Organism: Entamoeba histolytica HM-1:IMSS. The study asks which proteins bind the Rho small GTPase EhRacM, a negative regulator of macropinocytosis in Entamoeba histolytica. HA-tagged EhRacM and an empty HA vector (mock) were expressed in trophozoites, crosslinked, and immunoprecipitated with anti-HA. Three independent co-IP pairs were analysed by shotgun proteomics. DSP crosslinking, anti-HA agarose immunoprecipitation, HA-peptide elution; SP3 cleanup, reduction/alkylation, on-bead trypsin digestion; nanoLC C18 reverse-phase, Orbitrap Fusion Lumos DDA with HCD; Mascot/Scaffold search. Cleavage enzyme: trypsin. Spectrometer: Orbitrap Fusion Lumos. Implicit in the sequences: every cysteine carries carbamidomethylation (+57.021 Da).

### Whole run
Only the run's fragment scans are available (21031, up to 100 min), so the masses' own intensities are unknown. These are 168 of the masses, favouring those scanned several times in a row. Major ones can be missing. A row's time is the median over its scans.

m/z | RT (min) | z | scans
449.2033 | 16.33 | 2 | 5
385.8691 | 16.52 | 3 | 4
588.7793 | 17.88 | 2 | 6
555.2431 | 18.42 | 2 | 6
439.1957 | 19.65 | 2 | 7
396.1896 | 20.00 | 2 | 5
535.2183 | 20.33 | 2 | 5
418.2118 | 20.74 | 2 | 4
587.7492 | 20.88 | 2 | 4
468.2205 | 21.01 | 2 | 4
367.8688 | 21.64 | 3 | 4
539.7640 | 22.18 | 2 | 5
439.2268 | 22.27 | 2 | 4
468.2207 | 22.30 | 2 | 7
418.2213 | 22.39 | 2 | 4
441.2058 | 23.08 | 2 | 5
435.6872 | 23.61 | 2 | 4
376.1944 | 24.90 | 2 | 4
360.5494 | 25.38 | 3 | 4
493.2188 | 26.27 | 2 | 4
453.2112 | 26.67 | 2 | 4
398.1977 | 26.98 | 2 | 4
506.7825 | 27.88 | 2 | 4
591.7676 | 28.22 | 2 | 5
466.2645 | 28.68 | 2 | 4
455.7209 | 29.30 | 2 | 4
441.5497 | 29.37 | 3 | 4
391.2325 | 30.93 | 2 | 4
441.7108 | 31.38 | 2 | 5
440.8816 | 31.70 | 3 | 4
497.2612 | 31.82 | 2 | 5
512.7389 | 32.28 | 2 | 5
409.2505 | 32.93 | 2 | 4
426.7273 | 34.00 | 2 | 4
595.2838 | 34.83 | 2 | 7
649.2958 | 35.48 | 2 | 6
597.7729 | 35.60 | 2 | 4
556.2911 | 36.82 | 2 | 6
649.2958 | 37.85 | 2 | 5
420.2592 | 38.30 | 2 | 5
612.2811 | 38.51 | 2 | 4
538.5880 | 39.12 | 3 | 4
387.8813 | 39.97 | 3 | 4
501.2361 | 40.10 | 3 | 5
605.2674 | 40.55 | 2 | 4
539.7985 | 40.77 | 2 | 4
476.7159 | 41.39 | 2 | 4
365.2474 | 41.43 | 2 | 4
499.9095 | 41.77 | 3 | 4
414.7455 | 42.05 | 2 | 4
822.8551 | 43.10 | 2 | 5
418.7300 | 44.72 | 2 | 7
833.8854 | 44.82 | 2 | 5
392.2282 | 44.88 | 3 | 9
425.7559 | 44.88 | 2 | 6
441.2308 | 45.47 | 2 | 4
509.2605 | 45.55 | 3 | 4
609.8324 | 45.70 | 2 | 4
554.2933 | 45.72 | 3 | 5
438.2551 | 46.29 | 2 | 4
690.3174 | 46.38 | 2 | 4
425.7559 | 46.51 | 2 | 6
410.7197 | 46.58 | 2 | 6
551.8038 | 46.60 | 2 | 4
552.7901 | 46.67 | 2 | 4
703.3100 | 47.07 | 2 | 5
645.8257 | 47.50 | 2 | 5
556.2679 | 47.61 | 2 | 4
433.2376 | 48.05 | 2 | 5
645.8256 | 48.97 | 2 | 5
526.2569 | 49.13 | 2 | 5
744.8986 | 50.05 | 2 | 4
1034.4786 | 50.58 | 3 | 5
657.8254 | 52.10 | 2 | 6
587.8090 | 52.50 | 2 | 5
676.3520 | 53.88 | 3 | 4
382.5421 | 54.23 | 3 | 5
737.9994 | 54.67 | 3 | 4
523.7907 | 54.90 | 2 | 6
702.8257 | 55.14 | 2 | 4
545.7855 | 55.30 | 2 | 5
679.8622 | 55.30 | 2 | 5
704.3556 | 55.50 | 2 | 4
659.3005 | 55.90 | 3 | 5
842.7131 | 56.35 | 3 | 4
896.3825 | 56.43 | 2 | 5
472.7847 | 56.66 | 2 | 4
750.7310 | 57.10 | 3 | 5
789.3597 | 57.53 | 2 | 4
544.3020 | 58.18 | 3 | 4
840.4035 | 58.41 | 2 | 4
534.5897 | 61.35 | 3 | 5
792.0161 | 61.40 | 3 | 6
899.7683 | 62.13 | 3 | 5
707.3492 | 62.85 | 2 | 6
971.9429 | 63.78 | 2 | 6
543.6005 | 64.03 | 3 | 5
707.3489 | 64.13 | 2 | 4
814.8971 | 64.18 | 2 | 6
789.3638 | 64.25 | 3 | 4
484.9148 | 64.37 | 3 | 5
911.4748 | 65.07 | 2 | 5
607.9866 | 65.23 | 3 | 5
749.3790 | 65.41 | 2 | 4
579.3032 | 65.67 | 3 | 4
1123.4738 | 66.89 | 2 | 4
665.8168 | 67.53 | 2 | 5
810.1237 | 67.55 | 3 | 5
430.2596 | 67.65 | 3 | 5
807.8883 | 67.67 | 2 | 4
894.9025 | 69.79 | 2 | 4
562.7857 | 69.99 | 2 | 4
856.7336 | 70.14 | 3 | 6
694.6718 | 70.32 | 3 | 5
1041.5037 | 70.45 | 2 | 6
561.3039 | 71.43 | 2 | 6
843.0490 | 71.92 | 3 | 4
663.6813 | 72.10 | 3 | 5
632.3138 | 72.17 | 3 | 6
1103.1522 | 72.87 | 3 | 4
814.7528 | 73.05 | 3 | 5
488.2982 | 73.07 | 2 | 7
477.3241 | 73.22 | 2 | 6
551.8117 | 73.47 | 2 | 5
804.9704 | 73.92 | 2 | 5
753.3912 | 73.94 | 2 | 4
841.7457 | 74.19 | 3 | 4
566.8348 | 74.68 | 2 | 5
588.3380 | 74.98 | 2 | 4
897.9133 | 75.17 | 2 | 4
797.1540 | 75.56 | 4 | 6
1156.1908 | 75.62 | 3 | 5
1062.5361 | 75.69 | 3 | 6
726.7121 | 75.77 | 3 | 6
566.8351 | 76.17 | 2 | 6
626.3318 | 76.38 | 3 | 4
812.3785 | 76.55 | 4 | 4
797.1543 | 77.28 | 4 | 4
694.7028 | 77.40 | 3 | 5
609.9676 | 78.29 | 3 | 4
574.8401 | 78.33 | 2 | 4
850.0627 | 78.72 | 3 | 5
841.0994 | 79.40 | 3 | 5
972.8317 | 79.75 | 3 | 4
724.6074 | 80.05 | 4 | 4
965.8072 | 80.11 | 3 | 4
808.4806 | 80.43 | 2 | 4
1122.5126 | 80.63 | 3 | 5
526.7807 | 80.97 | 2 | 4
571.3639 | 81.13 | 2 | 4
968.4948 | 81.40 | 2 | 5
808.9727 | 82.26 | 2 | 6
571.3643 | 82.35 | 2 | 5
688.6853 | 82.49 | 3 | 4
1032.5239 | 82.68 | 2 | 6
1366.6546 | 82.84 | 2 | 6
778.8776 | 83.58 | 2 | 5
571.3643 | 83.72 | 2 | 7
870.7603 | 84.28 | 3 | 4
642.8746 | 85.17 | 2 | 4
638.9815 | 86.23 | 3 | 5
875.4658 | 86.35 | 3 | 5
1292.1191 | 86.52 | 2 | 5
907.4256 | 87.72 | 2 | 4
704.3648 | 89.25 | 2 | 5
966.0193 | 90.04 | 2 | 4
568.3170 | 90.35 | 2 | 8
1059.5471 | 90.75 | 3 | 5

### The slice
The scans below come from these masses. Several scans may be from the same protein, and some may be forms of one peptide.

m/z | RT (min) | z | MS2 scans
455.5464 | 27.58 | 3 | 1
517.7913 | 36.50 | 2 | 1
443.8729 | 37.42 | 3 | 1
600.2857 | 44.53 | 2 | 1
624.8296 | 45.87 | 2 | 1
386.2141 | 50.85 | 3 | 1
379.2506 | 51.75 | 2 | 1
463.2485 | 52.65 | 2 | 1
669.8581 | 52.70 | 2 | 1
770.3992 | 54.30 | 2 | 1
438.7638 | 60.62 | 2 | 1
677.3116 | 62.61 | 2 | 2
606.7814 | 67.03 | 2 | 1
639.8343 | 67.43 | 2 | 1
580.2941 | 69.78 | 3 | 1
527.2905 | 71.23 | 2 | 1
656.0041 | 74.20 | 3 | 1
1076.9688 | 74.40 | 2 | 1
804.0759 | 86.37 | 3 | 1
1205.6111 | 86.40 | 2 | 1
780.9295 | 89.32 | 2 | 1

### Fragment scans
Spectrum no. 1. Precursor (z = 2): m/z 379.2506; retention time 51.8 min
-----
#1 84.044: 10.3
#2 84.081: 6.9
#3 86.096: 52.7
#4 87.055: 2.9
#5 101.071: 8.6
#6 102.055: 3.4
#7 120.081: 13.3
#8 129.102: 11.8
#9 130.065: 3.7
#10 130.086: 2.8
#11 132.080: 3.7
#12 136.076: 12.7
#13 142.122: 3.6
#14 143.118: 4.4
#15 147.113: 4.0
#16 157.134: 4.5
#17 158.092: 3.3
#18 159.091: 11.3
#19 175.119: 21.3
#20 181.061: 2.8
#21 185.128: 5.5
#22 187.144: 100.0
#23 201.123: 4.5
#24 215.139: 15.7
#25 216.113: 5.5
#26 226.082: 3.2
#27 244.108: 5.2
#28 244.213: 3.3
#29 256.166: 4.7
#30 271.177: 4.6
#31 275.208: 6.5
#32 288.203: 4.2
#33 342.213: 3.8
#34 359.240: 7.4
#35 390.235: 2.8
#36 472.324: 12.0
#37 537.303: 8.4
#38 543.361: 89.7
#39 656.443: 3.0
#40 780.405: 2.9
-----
Fragment assignments:
y1 175.119
y2 288.203
y3 359.240
y4 472.324
y5 543.361
y6 656.443
b2 215.139
y1-NH3 158.092
y2-NH3 271.177
y3-NH3 342.213
a2 187.144
IA-CO internal 157.134
IA internal 185.128
ALA internal 256.166
L/I immonium 86.096
Assignment: TIALAIR
How sure: 50%
Could also be: TIAIALR - 50%
The sequence fits with Ile and with Leu.

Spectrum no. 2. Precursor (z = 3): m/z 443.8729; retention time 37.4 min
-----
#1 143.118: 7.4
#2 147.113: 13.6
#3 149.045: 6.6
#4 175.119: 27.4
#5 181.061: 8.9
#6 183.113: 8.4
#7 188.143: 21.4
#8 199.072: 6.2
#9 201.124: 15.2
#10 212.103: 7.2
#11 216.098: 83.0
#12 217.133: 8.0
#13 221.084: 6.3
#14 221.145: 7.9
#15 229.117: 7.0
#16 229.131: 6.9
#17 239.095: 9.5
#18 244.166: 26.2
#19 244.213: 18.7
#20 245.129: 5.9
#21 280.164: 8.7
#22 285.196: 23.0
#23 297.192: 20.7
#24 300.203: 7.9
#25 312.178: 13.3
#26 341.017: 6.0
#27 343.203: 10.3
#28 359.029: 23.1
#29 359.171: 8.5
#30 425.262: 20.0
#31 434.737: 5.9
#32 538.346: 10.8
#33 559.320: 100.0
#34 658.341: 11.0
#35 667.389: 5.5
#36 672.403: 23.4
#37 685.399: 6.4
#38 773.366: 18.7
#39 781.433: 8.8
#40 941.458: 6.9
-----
Fragment assignments:
y1 175.119
y2 312.178
y3 425.262
y4 538.346
y5 667.389
y6 781.433
y7 941.458
b2 229.117
a2 201.124
Assignment: LDCCNEIIHR
How sure: 99%

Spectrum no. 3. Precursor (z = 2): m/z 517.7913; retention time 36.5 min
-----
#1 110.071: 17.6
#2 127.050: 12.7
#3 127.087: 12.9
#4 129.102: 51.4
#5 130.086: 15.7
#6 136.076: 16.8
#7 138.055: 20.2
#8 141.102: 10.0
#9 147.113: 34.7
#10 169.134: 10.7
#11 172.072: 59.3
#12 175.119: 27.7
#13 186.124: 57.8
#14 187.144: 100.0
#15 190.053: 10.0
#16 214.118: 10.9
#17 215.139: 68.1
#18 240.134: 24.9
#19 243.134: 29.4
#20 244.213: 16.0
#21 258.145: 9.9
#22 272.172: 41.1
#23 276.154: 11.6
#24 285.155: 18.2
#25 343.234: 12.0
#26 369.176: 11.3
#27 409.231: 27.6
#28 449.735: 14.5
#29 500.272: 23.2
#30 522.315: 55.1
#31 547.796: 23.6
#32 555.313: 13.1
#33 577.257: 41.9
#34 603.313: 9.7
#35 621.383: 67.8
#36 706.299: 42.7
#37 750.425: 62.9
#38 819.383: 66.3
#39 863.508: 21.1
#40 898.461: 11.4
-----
Fragment assignments:
y1 175.119
y2 272.172
y3 409.231
y4 522.315
y5 621.383
y6 750.425
y7 863.508
b2 172.072
b3 285.155
H immonium 110.071
Assignment: GNLEVIHPR
How sure: 99%

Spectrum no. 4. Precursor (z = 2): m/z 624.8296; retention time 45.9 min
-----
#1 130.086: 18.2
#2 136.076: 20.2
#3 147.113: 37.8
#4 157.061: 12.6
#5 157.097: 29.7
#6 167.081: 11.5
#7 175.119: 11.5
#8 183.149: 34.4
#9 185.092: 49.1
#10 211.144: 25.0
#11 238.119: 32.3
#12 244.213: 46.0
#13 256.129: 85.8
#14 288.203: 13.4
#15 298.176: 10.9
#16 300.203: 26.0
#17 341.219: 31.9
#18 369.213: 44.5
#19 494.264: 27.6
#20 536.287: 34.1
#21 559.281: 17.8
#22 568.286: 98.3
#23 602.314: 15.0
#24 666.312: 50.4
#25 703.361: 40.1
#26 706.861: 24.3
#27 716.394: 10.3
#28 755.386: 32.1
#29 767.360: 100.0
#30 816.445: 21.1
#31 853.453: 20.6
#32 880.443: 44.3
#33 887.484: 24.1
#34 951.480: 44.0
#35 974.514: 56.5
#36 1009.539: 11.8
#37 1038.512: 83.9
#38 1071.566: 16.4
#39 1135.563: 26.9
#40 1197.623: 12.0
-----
Fragment assignments:
y1 147.113
y4 494.264
y6 666.312
y7 767.360
y8 880.443
y9 951.480
y10 1038.512
y11 1135.563
y11^2 568.286
b2 211.144
b3 298.176
b4 369.213
b8 755.386
y1-NH3 130.086
y6-CH4SO 602.314
y7-CH4SO 703.361
y8-CH4SO 816.445
y9-CH4SO 887.484
y10-CH4SO 974.514
y11-CH4SO 1071.566
y11-CH4SO^2 536.287
y11-H2O^2 559.281
a2 183.149
a4 341.219
PS-CO internal 157.097
PS-H2O internal 167.081
PS internal 185.092
PSA-H2O internal 238.119
PSA internal 256.129
Assignment: IPSALTGDTM[+15.9949]VK
How sure: 99%

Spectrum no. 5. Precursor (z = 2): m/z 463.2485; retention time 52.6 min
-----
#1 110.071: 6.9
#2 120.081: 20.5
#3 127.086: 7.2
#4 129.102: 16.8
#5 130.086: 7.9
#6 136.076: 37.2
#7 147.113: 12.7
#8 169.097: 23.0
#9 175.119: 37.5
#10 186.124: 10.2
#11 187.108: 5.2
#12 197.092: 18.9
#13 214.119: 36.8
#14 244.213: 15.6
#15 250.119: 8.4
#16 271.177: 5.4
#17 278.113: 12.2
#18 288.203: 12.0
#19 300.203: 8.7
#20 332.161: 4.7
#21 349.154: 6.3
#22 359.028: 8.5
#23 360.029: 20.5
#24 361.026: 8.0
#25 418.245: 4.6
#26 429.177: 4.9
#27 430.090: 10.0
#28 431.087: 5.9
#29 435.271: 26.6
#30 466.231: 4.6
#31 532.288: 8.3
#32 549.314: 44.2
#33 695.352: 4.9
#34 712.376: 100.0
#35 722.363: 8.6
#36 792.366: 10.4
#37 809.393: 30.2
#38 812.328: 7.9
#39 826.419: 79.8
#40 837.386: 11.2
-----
Fragment assignments:
y1 175.119
y2 288.203
y3 435.271
y4 549.314
y5 712.376
y6 826.419
b2 214.119
y2-NH3 271.177
y3-NH3 418.245
y4-NH3 532.288
y5-NH3 695.352
y6-NH3 809.393
b2-NH3 197.092
a2 186.124
NY-CO internal 250.119
NY internal 278.113
F immonium 120.081
Y immonium 136.076
Assignment: VNYNFIR
How sure: 99%

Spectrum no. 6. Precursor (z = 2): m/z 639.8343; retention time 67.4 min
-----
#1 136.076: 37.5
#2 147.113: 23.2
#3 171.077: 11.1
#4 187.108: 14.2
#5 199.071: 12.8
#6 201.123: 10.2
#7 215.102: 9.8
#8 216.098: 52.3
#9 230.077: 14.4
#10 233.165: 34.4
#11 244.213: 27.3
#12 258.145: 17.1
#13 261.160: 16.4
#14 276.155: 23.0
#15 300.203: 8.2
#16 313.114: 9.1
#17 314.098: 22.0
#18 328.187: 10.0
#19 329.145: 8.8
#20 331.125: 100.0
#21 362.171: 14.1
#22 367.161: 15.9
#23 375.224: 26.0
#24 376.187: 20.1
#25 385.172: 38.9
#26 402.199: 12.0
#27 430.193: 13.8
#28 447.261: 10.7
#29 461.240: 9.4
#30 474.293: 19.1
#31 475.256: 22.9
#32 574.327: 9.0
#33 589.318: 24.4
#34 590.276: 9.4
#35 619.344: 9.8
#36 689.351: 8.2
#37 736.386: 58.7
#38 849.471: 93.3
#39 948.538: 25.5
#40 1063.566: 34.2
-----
Fragment assignments:
y1 147.113
y2 276.155
y3 375.224
y4 474.293
y5 589.318
y6 736.386
y7 849.471
y8 948.538
y9 1063.566
b2 216.098
b3 331.125
b4 430.193
y2-H2O 258.145
b2-NH3 199.071
b3-H2O 313.114
b3-NH3 314.098
a4 402.199
DV-CO internal 187.108
DV internal 215.102
ND internal 230.077
LF-CO internal 233.165
LF internal 261.160
DVL internal 328.187
NDV internal 329.145
FDV internal 362.171
LFD internal 376.187
FDVV internal 461.240
DVLF internal 475.256
Assignment: TNDVLFDVVEK
How sure: 99%

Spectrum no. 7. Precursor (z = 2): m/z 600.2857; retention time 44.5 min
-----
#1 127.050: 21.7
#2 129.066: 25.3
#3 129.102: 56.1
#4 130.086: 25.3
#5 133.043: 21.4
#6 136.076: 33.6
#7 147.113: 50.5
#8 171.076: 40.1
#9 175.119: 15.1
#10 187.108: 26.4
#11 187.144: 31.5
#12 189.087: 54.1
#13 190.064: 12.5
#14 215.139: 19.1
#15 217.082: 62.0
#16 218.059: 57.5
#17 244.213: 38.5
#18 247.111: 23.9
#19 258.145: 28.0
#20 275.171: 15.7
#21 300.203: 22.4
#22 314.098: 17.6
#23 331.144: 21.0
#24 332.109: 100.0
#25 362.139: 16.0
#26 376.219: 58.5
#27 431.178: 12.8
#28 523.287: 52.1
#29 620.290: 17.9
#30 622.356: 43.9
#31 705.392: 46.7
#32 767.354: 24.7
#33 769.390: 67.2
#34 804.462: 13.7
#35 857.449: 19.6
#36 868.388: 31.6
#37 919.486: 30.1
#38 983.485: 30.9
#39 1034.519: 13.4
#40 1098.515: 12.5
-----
Fragment assignments:
y1 147.113
y2 275.171
y3 376.219
y4 523.287
y5 622.356
y6 769.390
y8 983.485
y9 1098.515
b2 217.082
b3 332.109
b4 431.178
y1-H2O 129.102
y1-NH3 130.086
y2-NH3 258.145
y6-CH4SO 705.392
y7-CH4SO 804.462
y8-CH4SO 919.486
y9-CH4SO 1034.519
b3-H2O 314.098
a2 189.087
VM[+15.9949] internal 247.111
DVM[+15.9949] internal 362.139
Assignment: TDDVM[+15.9949]VFTQK
How sure: 99%

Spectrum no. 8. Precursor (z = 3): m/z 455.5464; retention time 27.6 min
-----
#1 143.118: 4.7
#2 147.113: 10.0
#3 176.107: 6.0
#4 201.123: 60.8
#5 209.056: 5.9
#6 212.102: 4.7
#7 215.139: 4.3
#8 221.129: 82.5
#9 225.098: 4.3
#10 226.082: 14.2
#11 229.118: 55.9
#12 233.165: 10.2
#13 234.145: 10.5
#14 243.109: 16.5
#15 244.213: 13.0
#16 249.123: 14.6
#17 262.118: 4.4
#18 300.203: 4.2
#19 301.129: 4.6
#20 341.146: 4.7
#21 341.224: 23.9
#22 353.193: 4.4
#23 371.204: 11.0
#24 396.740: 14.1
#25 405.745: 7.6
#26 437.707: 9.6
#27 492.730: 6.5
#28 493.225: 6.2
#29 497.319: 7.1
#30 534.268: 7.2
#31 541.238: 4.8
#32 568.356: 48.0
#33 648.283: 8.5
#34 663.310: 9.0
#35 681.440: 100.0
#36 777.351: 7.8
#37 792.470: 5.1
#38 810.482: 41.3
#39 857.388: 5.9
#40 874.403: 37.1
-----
Fragment assignments:
y1 147.113
y2 234.145
y3 371.204
y4 534.268
y5 663.310
y6 777.351
y7 874.403
y7^2 437.707
b2 249.123
y3-H2O 353.193
y8-H2O^2 492.730
y8-NH3^2 493.225
a2 221.129
PNE internal 341.146
Assignment: TFNQPNEYHSK
How sure: 99%
Probable co-eluting peptide: VEIARPPK (2+), giving b2 229.118, y4 497.319, y5 568.356, y6 681.440, y7 810.482

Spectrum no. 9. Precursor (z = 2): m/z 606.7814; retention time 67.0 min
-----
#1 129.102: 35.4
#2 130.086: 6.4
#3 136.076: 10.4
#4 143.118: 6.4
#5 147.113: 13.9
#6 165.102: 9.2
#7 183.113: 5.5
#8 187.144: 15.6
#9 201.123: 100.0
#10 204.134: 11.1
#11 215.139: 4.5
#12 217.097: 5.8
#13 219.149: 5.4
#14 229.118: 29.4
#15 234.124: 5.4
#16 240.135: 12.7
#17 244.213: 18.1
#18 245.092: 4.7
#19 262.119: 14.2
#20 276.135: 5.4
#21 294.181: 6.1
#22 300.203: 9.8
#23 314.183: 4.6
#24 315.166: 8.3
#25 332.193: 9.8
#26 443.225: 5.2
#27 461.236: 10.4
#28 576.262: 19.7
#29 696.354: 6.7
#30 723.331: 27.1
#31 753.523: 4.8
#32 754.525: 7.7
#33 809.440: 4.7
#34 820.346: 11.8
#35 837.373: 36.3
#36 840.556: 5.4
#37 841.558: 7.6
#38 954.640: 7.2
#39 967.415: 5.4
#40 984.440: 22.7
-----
Fragment assignments:
y1 147.113
y2 204.134
y3 332.193
y4 461.236
y5 576.262
y6 723.331
y7 837.373
y8 984.440
b2 229.118
y1-H2O 129.102
y1-NH3 130.086
y3-H2O 314.183
y3-NH3 315.166
y4-H2O 443.225
y7-NH3 820.346
y8-NH3 967.415
a2 201.123
FN-CO internal 234.124
FN internal 262.119
Assignment: DLFNFDEQGK
How sure: 99%

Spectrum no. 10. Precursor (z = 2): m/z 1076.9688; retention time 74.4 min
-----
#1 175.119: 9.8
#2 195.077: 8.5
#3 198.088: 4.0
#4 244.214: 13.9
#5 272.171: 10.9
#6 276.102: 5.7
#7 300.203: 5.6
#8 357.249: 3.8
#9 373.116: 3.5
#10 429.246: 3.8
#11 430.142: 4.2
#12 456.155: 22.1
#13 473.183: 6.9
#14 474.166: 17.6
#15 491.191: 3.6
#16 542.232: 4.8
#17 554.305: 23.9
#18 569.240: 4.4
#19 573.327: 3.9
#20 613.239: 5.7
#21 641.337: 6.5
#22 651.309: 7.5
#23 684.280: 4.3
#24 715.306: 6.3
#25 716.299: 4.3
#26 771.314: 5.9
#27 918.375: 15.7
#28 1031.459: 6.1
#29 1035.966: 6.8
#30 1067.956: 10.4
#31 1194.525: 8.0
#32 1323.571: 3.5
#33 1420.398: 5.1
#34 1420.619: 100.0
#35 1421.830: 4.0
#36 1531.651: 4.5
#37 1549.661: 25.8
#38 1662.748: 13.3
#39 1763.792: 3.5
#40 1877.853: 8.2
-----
Fragment assignments:
y1 175.119
y4 613.239
y5 684.280
y6 771.314
y7 918.375
y8 1031.459
y9 1194.525
y10 1323.571
y11 1420.619
y12 1549.661
y13 1662.748
y14 1763.792
y15 1877.853
b2 276.102
b4 491.191
y12-H2O 1531.651
b3-NH3 373.116
b4-H2O 473.183
b4-NH3 474.166
b6-H2O 715.306
parent-H2O^2 1067.956
Assignment: QM[+15.9949]NTLEPEYIFSAYCDR
How sure: 99%

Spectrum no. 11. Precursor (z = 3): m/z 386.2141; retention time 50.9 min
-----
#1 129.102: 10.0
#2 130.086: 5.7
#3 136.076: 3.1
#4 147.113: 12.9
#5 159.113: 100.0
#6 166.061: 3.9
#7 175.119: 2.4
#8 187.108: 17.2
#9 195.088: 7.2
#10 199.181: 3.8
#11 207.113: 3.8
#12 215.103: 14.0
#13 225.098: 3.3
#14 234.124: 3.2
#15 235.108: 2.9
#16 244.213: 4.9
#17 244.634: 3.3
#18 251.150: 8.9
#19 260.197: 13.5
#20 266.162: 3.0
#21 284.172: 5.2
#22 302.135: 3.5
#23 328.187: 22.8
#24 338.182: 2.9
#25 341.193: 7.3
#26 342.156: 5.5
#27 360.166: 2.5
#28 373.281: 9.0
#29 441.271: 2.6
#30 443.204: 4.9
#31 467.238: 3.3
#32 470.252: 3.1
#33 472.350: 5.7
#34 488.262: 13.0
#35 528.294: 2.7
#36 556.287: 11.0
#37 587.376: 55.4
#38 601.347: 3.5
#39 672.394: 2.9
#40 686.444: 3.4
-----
Fragment assignments:
y1 147.113
y2 284.172
y3 341.193
y4 488.262
y4^2 244.634
y5 601.347
b2 251.150
b3 338.182
b5 556.287
y1-H2O 129.102
y1-NH3 130.086
y2-H2O 266.162
y4-H2O 470.252
b4-H2O 467.238
b4-H2O^2 234.124
a5 528.294
FGH internal 342.156
HSFA internal 443.204
Assignment: IHSFALFGHK
How sure: 99%

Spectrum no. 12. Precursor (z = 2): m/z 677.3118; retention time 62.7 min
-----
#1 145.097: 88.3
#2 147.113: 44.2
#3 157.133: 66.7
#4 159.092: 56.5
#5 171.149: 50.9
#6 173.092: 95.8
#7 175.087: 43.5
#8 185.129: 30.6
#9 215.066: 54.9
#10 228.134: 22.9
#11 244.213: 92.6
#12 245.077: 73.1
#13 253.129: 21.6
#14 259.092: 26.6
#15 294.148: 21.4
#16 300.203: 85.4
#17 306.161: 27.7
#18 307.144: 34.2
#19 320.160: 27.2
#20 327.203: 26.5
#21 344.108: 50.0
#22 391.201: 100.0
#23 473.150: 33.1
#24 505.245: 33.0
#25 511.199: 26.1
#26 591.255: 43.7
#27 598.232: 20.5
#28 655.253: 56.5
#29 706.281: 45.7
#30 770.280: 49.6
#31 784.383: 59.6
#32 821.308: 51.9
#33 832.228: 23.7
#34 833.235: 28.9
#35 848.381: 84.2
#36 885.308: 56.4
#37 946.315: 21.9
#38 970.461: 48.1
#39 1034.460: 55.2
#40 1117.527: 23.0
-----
Fragment assignments:
y1 147.113
y2 294.148
y3 391.201
y4 505.245
y7 848.381
y8 1034.460
b2 173.092
b3 320.160
y3-CH4SO 327.203
y7-CH4SO 784.383
y8-CH4SO 970.461
y9-CH4SO 1117.527
a2 145.097
W immonium 159.092
Assignment: TAFWDEVNPM[+15.9949]K
How sure: 99%

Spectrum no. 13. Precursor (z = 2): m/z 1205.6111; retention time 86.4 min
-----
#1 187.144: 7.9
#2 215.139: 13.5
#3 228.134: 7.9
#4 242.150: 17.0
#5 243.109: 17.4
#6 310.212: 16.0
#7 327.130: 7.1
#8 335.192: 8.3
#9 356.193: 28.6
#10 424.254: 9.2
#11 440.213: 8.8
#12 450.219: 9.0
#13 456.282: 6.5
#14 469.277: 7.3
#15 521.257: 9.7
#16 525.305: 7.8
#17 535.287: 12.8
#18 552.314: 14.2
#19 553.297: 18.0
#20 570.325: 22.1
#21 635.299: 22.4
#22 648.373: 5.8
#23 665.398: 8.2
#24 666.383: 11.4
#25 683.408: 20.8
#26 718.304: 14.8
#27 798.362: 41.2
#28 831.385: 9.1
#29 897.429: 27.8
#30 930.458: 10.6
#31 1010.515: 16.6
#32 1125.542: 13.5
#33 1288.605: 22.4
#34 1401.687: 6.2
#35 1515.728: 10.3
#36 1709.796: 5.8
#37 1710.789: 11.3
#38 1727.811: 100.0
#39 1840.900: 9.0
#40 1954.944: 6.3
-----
Fragment assignments:
y3 335.192
y4 450.219
y5 521.257
y6 635.299
y7 798.362
y8 897.429
y9 1010.515
y10 1125.542
y11 1288.605
y12 1401.687
y13 1515.728
y15 1727.811
y16 1840.900
y17 1954.944
b2 215.139
b4 456.282
b5 570.325
b6 683.408
y15-H2O 1709.796
y15-NH3 1710.789
b3-H2O 310.212
b5-H2O 552.314
b5-NH3 553.297
b6-H2O 665.398
b6-NH3 666.383
a2 187.144
NL internal 228.134
IQ internal 242.150
QN internal 243.109
PDN internal 327.130
IQN internal 356.193
NLPD internal 440.213
IQNL internal 469.277
PDNIYD internal 718.304
Assignment: LTIQNLPDNIYDIVYNADTSK
How sure: 99%

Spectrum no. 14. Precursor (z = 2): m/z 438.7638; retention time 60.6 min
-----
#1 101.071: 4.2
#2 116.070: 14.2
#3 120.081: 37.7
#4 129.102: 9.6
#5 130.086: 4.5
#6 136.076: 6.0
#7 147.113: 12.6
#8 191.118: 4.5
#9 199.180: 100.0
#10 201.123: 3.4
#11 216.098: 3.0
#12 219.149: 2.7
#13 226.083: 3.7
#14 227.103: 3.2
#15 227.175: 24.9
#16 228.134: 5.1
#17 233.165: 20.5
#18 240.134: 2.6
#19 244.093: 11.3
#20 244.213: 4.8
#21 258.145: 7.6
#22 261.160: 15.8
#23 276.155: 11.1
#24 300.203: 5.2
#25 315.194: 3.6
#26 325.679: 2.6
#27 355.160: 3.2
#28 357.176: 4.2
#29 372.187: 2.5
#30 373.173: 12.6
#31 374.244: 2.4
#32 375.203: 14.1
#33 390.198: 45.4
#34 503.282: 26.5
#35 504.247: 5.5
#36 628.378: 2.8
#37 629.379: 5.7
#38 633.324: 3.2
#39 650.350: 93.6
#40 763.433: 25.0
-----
Fragment assignments:
y1 147.113
y2 276.155
y3 390.198
y4 503.282
y5 650.350
y5^2 325.679
y6 763.433
b2 227.175
b3 374.244
y1-H2O 129.102
y1-NH3 130.086
y2-H2O 258.145
y3-H2O 372.187
y3-NH3 373.173
y5-NH3 633.324
a2 199.180
NE-CO internal 216.098
NE-H2O internal 226.083
IN internal 228.134
LF-CO internal 233.165
NE internal 244.093
LF internal 261.160
INE internal 357.176
FIN internal 375.203
FINE internal 504.247
F immonium 120.081
Assignment: LLFINEK
How sure: 95%

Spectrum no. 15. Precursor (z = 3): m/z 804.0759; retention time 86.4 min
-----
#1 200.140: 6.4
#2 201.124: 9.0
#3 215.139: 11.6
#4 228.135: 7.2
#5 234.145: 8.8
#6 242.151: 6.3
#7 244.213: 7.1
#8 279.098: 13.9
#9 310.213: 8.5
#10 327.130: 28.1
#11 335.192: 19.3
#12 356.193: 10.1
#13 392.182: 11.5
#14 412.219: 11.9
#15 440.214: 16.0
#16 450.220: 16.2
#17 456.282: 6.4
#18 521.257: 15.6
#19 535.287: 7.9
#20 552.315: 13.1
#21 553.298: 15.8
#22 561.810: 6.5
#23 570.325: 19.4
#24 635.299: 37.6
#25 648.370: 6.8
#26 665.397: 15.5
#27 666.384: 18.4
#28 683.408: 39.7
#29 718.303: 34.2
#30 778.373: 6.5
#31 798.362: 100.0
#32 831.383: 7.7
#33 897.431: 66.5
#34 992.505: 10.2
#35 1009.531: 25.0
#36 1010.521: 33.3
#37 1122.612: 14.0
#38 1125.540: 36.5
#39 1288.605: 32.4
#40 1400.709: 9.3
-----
The same neutral mass as scan 13, at another charge and at about the same time. The peaks in common include scan 13's y4, y5, y6, y7, y8, y9, y10 and y11.
Fragment assignments:
y2 234.145
y3 335.192
y4 450.220
y5 521.257
y6 635.299
y7 798.362
y8 897.431
y9 1010.521
y10 1125.540
y11 1288.605
b2 215.139
b4 456.282
b5 570.325
b6 683.408
b9 1009.531
b10 1122.612
b12 1400.709
y8-H2O^2 440.214
b3-H2O 310.213
b5-H2O 552.315
b5-NH3 553.298
b6-H2O 665.397
b6-NH3 666.384
b9-NH3 992.505
NL-CO internal 200.140
NL internal 228.135
IQ internal 242.151
YD internal 279.098
PDN internal 327.130
IQN internal 356.193
IYD internal 392.182
PDNIYD internal 718.303
Assignment: LTIQNLPDNIYDIVYNADTSK
How sure: 99%

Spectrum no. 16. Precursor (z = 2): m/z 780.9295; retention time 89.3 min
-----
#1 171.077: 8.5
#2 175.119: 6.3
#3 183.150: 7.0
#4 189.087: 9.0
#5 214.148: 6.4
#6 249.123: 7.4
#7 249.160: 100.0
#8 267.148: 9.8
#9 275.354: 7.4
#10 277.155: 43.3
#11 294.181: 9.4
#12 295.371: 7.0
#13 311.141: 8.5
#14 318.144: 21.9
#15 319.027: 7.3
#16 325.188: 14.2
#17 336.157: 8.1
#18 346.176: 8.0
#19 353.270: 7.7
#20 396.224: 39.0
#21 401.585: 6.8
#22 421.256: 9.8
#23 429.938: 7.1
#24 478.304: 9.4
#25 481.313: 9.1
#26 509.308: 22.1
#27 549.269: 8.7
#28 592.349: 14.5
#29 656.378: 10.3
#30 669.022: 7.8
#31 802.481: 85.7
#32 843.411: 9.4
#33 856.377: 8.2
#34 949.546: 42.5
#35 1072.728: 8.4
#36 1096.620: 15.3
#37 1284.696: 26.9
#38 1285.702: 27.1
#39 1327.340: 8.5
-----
Fragment assignments:
y2 294.181
y4 478.304
y5 592.349
y7 802.481
y8 949.546
y9 1096.620
y11 1284.696
b2 277.155
b3-H2O 346.176
a2 249.160
ST-H2O internal 171.077
ST internal 189.087
TF internal 249.123
STF-H2O internal 318.144
PIN internal 325.188
STF internal 336.157
PINA internal 396.224
PINAI internal 509.308
PINAIF internal 656.378
y11 M+1 1285.702
Assignment: YLSTFFPINAIFK
How sure: 99%

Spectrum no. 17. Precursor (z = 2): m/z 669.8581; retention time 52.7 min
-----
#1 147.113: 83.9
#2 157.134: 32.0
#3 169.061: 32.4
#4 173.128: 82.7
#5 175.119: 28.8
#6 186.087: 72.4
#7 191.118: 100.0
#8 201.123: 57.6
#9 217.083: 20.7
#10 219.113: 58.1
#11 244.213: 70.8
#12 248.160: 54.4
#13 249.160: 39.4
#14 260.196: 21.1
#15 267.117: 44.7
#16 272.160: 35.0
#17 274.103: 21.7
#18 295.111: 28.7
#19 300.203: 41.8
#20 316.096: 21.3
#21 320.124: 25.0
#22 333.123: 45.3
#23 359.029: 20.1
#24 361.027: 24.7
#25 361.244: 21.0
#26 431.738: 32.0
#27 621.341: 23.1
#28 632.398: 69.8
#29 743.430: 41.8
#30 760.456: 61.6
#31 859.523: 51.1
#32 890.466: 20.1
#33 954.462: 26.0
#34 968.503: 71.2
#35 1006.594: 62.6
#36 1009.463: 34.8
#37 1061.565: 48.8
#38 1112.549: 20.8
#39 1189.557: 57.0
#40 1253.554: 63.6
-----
Fragment assignments:
y1 147.113
y2 248.160
y3 361.244
y6 632.398
y7 760.456
y8 859.523
y9 1006.594
b2 186.087
b3 333.123
y7-NH3 743.430
b2-NH3 169.061
b3-NH3 316.096
GTL internal 272.160
Assignment: GQM[+15.9949]FVQGTLITK
How sure: 99%

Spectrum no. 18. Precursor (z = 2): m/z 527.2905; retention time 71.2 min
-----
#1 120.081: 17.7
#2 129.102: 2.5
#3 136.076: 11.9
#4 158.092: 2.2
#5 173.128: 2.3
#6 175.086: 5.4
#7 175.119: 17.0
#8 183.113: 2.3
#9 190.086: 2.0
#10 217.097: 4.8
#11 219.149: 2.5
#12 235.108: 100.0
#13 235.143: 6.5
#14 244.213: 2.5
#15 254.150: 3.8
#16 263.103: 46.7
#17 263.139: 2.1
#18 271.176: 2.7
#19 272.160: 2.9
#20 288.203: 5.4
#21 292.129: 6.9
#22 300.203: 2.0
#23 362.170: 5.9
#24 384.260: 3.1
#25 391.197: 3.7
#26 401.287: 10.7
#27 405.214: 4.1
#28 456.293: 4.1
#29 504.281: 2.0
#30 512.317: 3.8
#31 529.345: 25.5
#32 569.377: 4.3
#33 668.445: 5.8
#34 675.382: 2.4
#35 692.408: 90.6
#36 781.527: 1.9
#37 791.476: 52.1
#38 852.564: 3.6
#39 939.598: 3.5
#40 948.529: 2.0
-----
Fragment assignments:
y1 175.119
y2 288.203
y3 401.287
y4 529.345
y5 692.408
y6 791.476
b2 263.103
b3 362.170
y1-NH3 158.092
y2-NH3 271.176
y3-NH3 384.260
y4-NH3 512.317
y5-NH3 675.382
a2 235.108
VY-CO internal 235.143
VY internal 263.139
YQ internal 292.129
VYQ internal 391.197
YQL internal 405.214
VYQL internal 504.281
F immonium 120.081
Y immonium 136.076
Assignment: DFVYQLIR
How sure: 99%

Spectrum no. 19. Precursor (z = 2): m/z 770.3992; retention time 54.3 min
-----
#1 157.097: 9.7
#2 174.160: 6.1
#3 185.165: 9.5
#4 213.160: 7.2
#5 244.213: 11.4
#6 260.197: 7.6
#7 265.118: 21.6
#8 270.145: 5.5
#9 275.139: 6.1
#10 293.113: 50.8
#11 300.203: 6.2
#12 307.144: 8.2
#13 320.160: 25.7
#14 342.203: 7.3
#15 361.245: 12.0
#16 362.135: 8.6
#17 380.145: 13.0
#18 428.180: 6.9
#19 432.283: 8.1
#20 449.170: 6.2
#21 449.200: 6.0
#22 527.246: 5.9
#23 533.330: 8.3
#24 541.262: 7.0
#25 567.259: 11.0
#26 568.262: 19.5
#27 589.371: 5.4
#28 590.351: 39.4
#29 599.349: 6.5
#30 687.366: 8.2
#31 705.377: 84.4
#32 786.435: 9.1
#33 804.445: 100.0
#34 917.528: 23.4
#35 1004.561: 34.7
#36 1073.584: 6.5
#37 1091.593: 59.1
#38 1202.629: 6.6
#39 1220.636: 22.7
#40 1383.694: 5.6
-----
Fragment assignments:
y2 260.197
y3 361.245
y4 432.283
y5 533.330
y6 590.351
y7 705.377
y8 804.445
y9 917.528
y10 1004.561
y11 1091.593
y12 1220.636
y13 1383.694
b2 157.097
b3 320.160
b4 449.200
y7-H2O 687.366
y8-H2O 786.435
y11-H2O 1073.584
y12-H2O 1202.629
IV-CO internal 185.165
IV internal 213.160
YE-CO internal 265.118
YE internal 293.113
YES-H2O internal 362.135
YES internal 380.145
Assignment: GVYESSIVN[+0.9840]GTATLK
How sure: 99%

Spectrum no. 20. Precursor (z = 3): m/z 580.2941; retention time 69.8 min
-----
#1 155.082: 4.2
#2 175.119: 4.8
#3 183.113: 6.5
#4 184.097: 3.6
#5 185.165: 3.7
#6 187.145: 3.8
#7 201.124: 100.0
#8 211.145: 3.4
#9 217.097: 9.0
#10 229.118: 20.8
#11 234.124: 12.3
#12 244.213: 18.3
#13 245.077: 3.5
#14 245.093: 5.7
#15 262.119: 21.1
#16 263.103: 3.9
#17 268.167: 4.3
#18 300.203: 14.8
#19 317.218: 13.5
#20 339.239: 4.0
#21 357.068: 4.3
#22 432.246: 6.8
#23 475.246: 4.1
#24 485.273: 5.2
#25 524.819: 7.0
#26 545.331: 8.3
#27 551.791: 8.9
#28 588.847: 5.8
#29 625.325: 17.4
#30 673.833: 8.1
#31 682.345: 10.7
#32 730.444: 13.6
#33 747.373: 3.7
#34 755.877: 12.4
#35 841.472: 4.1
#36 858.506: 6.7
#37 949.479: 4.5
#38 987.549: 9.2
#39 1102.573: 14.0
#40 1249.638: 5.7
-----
Relative to scan 9, the neutral mass is about 526.31 Da heavier. The peaks in common include scan 9's b2. Shifted by that mass: that scan's y2 to 730.444 (y7 here), y3 to 858.506 (y8 here), y4 to 987.549 (y9 here), y5 to 1102.573 (y10 here), y6 to 1249.638 (y11 here).
Fragment assignments:
y3 317.218
y4 432.246
y5 545.331
y7 730.444
y8 858.506
y9 987.549
y10 1102.573
y10^2 551.791
y11 1249.638
y11^2 625.325
y12^2 682.345
y13^2 755.877
b2 229.118
y8-NH3 841.472
y9-H2O^2 485.273
y12-NH3^2 673.833
y13-NH3^2 747.373
a2 201.124
FN-CO internal 234.124
DE internal 245.077
FN internal 262.119
FD internal 263.103
Assignment: DLFNFDEQGKIDGIK
How sure: 99%

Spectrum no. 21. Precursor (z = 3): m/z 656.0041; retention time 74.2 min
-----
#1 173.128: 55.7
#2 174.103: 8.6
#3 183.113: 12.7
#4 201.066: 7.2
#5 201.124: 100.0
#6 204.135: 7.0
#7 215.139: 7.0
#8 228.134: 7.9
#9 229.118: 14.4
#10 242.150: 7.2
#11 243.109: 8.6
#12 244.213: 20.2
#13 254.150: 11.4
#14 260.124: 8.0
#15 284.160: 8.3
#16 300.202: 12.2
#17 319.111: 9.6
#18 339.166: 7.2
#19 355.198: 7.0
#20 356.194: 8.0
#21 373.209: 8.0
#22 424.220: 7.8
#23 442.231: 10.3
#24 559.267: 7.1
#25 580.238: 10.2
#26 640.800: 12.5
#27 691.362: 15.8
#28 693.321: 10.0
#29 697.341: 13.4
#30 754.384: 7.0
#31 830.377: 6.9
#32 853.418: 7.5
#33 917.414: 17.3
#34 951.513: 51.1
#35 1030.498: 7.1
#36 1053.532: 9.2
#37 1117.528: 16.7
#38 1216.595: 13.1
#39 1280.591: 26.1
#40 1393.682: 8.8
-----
Fragment assignments:
y2 204.135
y5 580.238
y6 693.321
y7 830.377
y8 917.414
y9 1030.498
y10 1117.528
y10^2 559.267
y11 1280.591
y11^2 640.800
y12 1393.682
y12^2 697.341
b2 201.124
y8-CH4SO 853.418
y10-CH4SO 1053.532
y11-CH4SO 1216.595
b2-H2O 183.113
b3-H2O 284.160
b5-H2O 442.231
a2 173.128
TL internal 215.139
ID internal 229.118
TGT internal 260.124
TGTL internal 373.209
Assignment: ISTGTLIYSLSHIDM[+15.9949]NGK
How sure: 99%

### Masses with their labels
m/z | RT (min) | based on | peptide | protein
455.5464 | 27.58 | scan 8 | TFNQPNEYHSK | Ikappab kinase complex-associated protein (C4LSG5)
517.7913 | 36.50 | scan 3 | GNLEVIHPR | Ikappab kinase complex-associated protein (C4LSG5)
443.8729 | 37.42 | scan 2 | LDCCNEIIHR | START domain-containing protein (C4LUS2)
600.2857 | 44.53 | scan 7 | TDDVM[+15.9949]VFTQK | START domain-containing protein (C4LUS2)
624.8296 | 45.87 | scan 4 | IPSALTGDTM[+15.9949]VK | START domain-containing protein (C4LUS2)
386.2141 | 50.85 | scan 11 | IHSFALFGHK | Ikappab kinase complex-associated protein (C4LSG5)
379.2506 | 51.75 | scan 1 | TIALAIR (I or L uncertain) | Ikappab kinase complex-associated protein (C4LSG5)
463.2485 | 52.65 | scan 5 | VNYNFIR | Ikappab kinase complex-associated protein (C4LSG5)
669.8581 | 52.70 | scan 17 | GQM[+15.9949]FVQGTLITK | START domain-containing protein (C4LUS2)
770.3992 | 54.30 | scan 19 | GVYESSIVN[+0.9840]GTATLK | Ikappab kinase complex-associated protein (C4LSG5)
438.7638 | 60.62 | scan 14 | LLFINEK | Ikappab kinase complex-associated protein (C4LSG5)
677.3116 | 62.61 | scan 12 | TAFWDEVNPM[+15.9949]K | Ikappab kinase complex-associated protein (C4LSG5)
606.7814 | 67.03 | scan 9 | DLFNFDEQGK | Ikappab kinase complex-associated protein (C4LSG5)
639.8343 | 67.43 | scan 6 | TNDVLFDVVEK | START domain-containing protein (C4LUS2)
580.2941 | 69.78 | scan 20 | DLFNFDEQGKIDGIK | Ikappab kinase complex-associated protein (C4LSG5)
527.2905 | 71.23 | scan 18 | DFVYQLIR | START domain-containing protein (C4LUS2)
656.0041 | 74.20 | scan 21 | ISTGTLIYSLSHIDM[+15.9949]NGK | START domain-containing protein (C4LUS2)
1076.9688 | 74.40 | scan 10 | QM[+15.9949]NTLEPEYIFSAYCDR | START domain-containing protein (C4LUS2)
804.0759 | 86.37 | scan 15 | LTIQNLPDNIYDIVYNADTSK | Ikappab kinase complex-associated protein (C4LSG5)
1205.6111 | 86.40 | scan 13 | LTIQNLPDNIYDIVYNADTSK | Ikappab kinase complex-associated protein (C4LSG5)
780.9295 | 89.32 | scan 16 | YLSTFFPINAIFK | Ikappab kinase complex-associated protein (C4LSG5)

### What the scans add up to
- Scans 1, 3, 5, 8, 9, 11, 12, 13, 14, 15, 16, 19 and 20: 12 peptides of Ikappab kinase complex-associated protein (EHI_151220, C4LSG5). These scans cover residues 52-94, 208-218, 264-274, 480-489, 558-566, 594-600, 657-663 and 697-724 of its 759 residues.
- Scans 2, 4, 6, 7, 10, 17, 18 and 21: 8 peptides of START domain-containing protein (EHI_178560, C4LUS2). These scans cover residues 31-40, 54-70, 78-98, 109-116 and 145-186 of its 226 residues.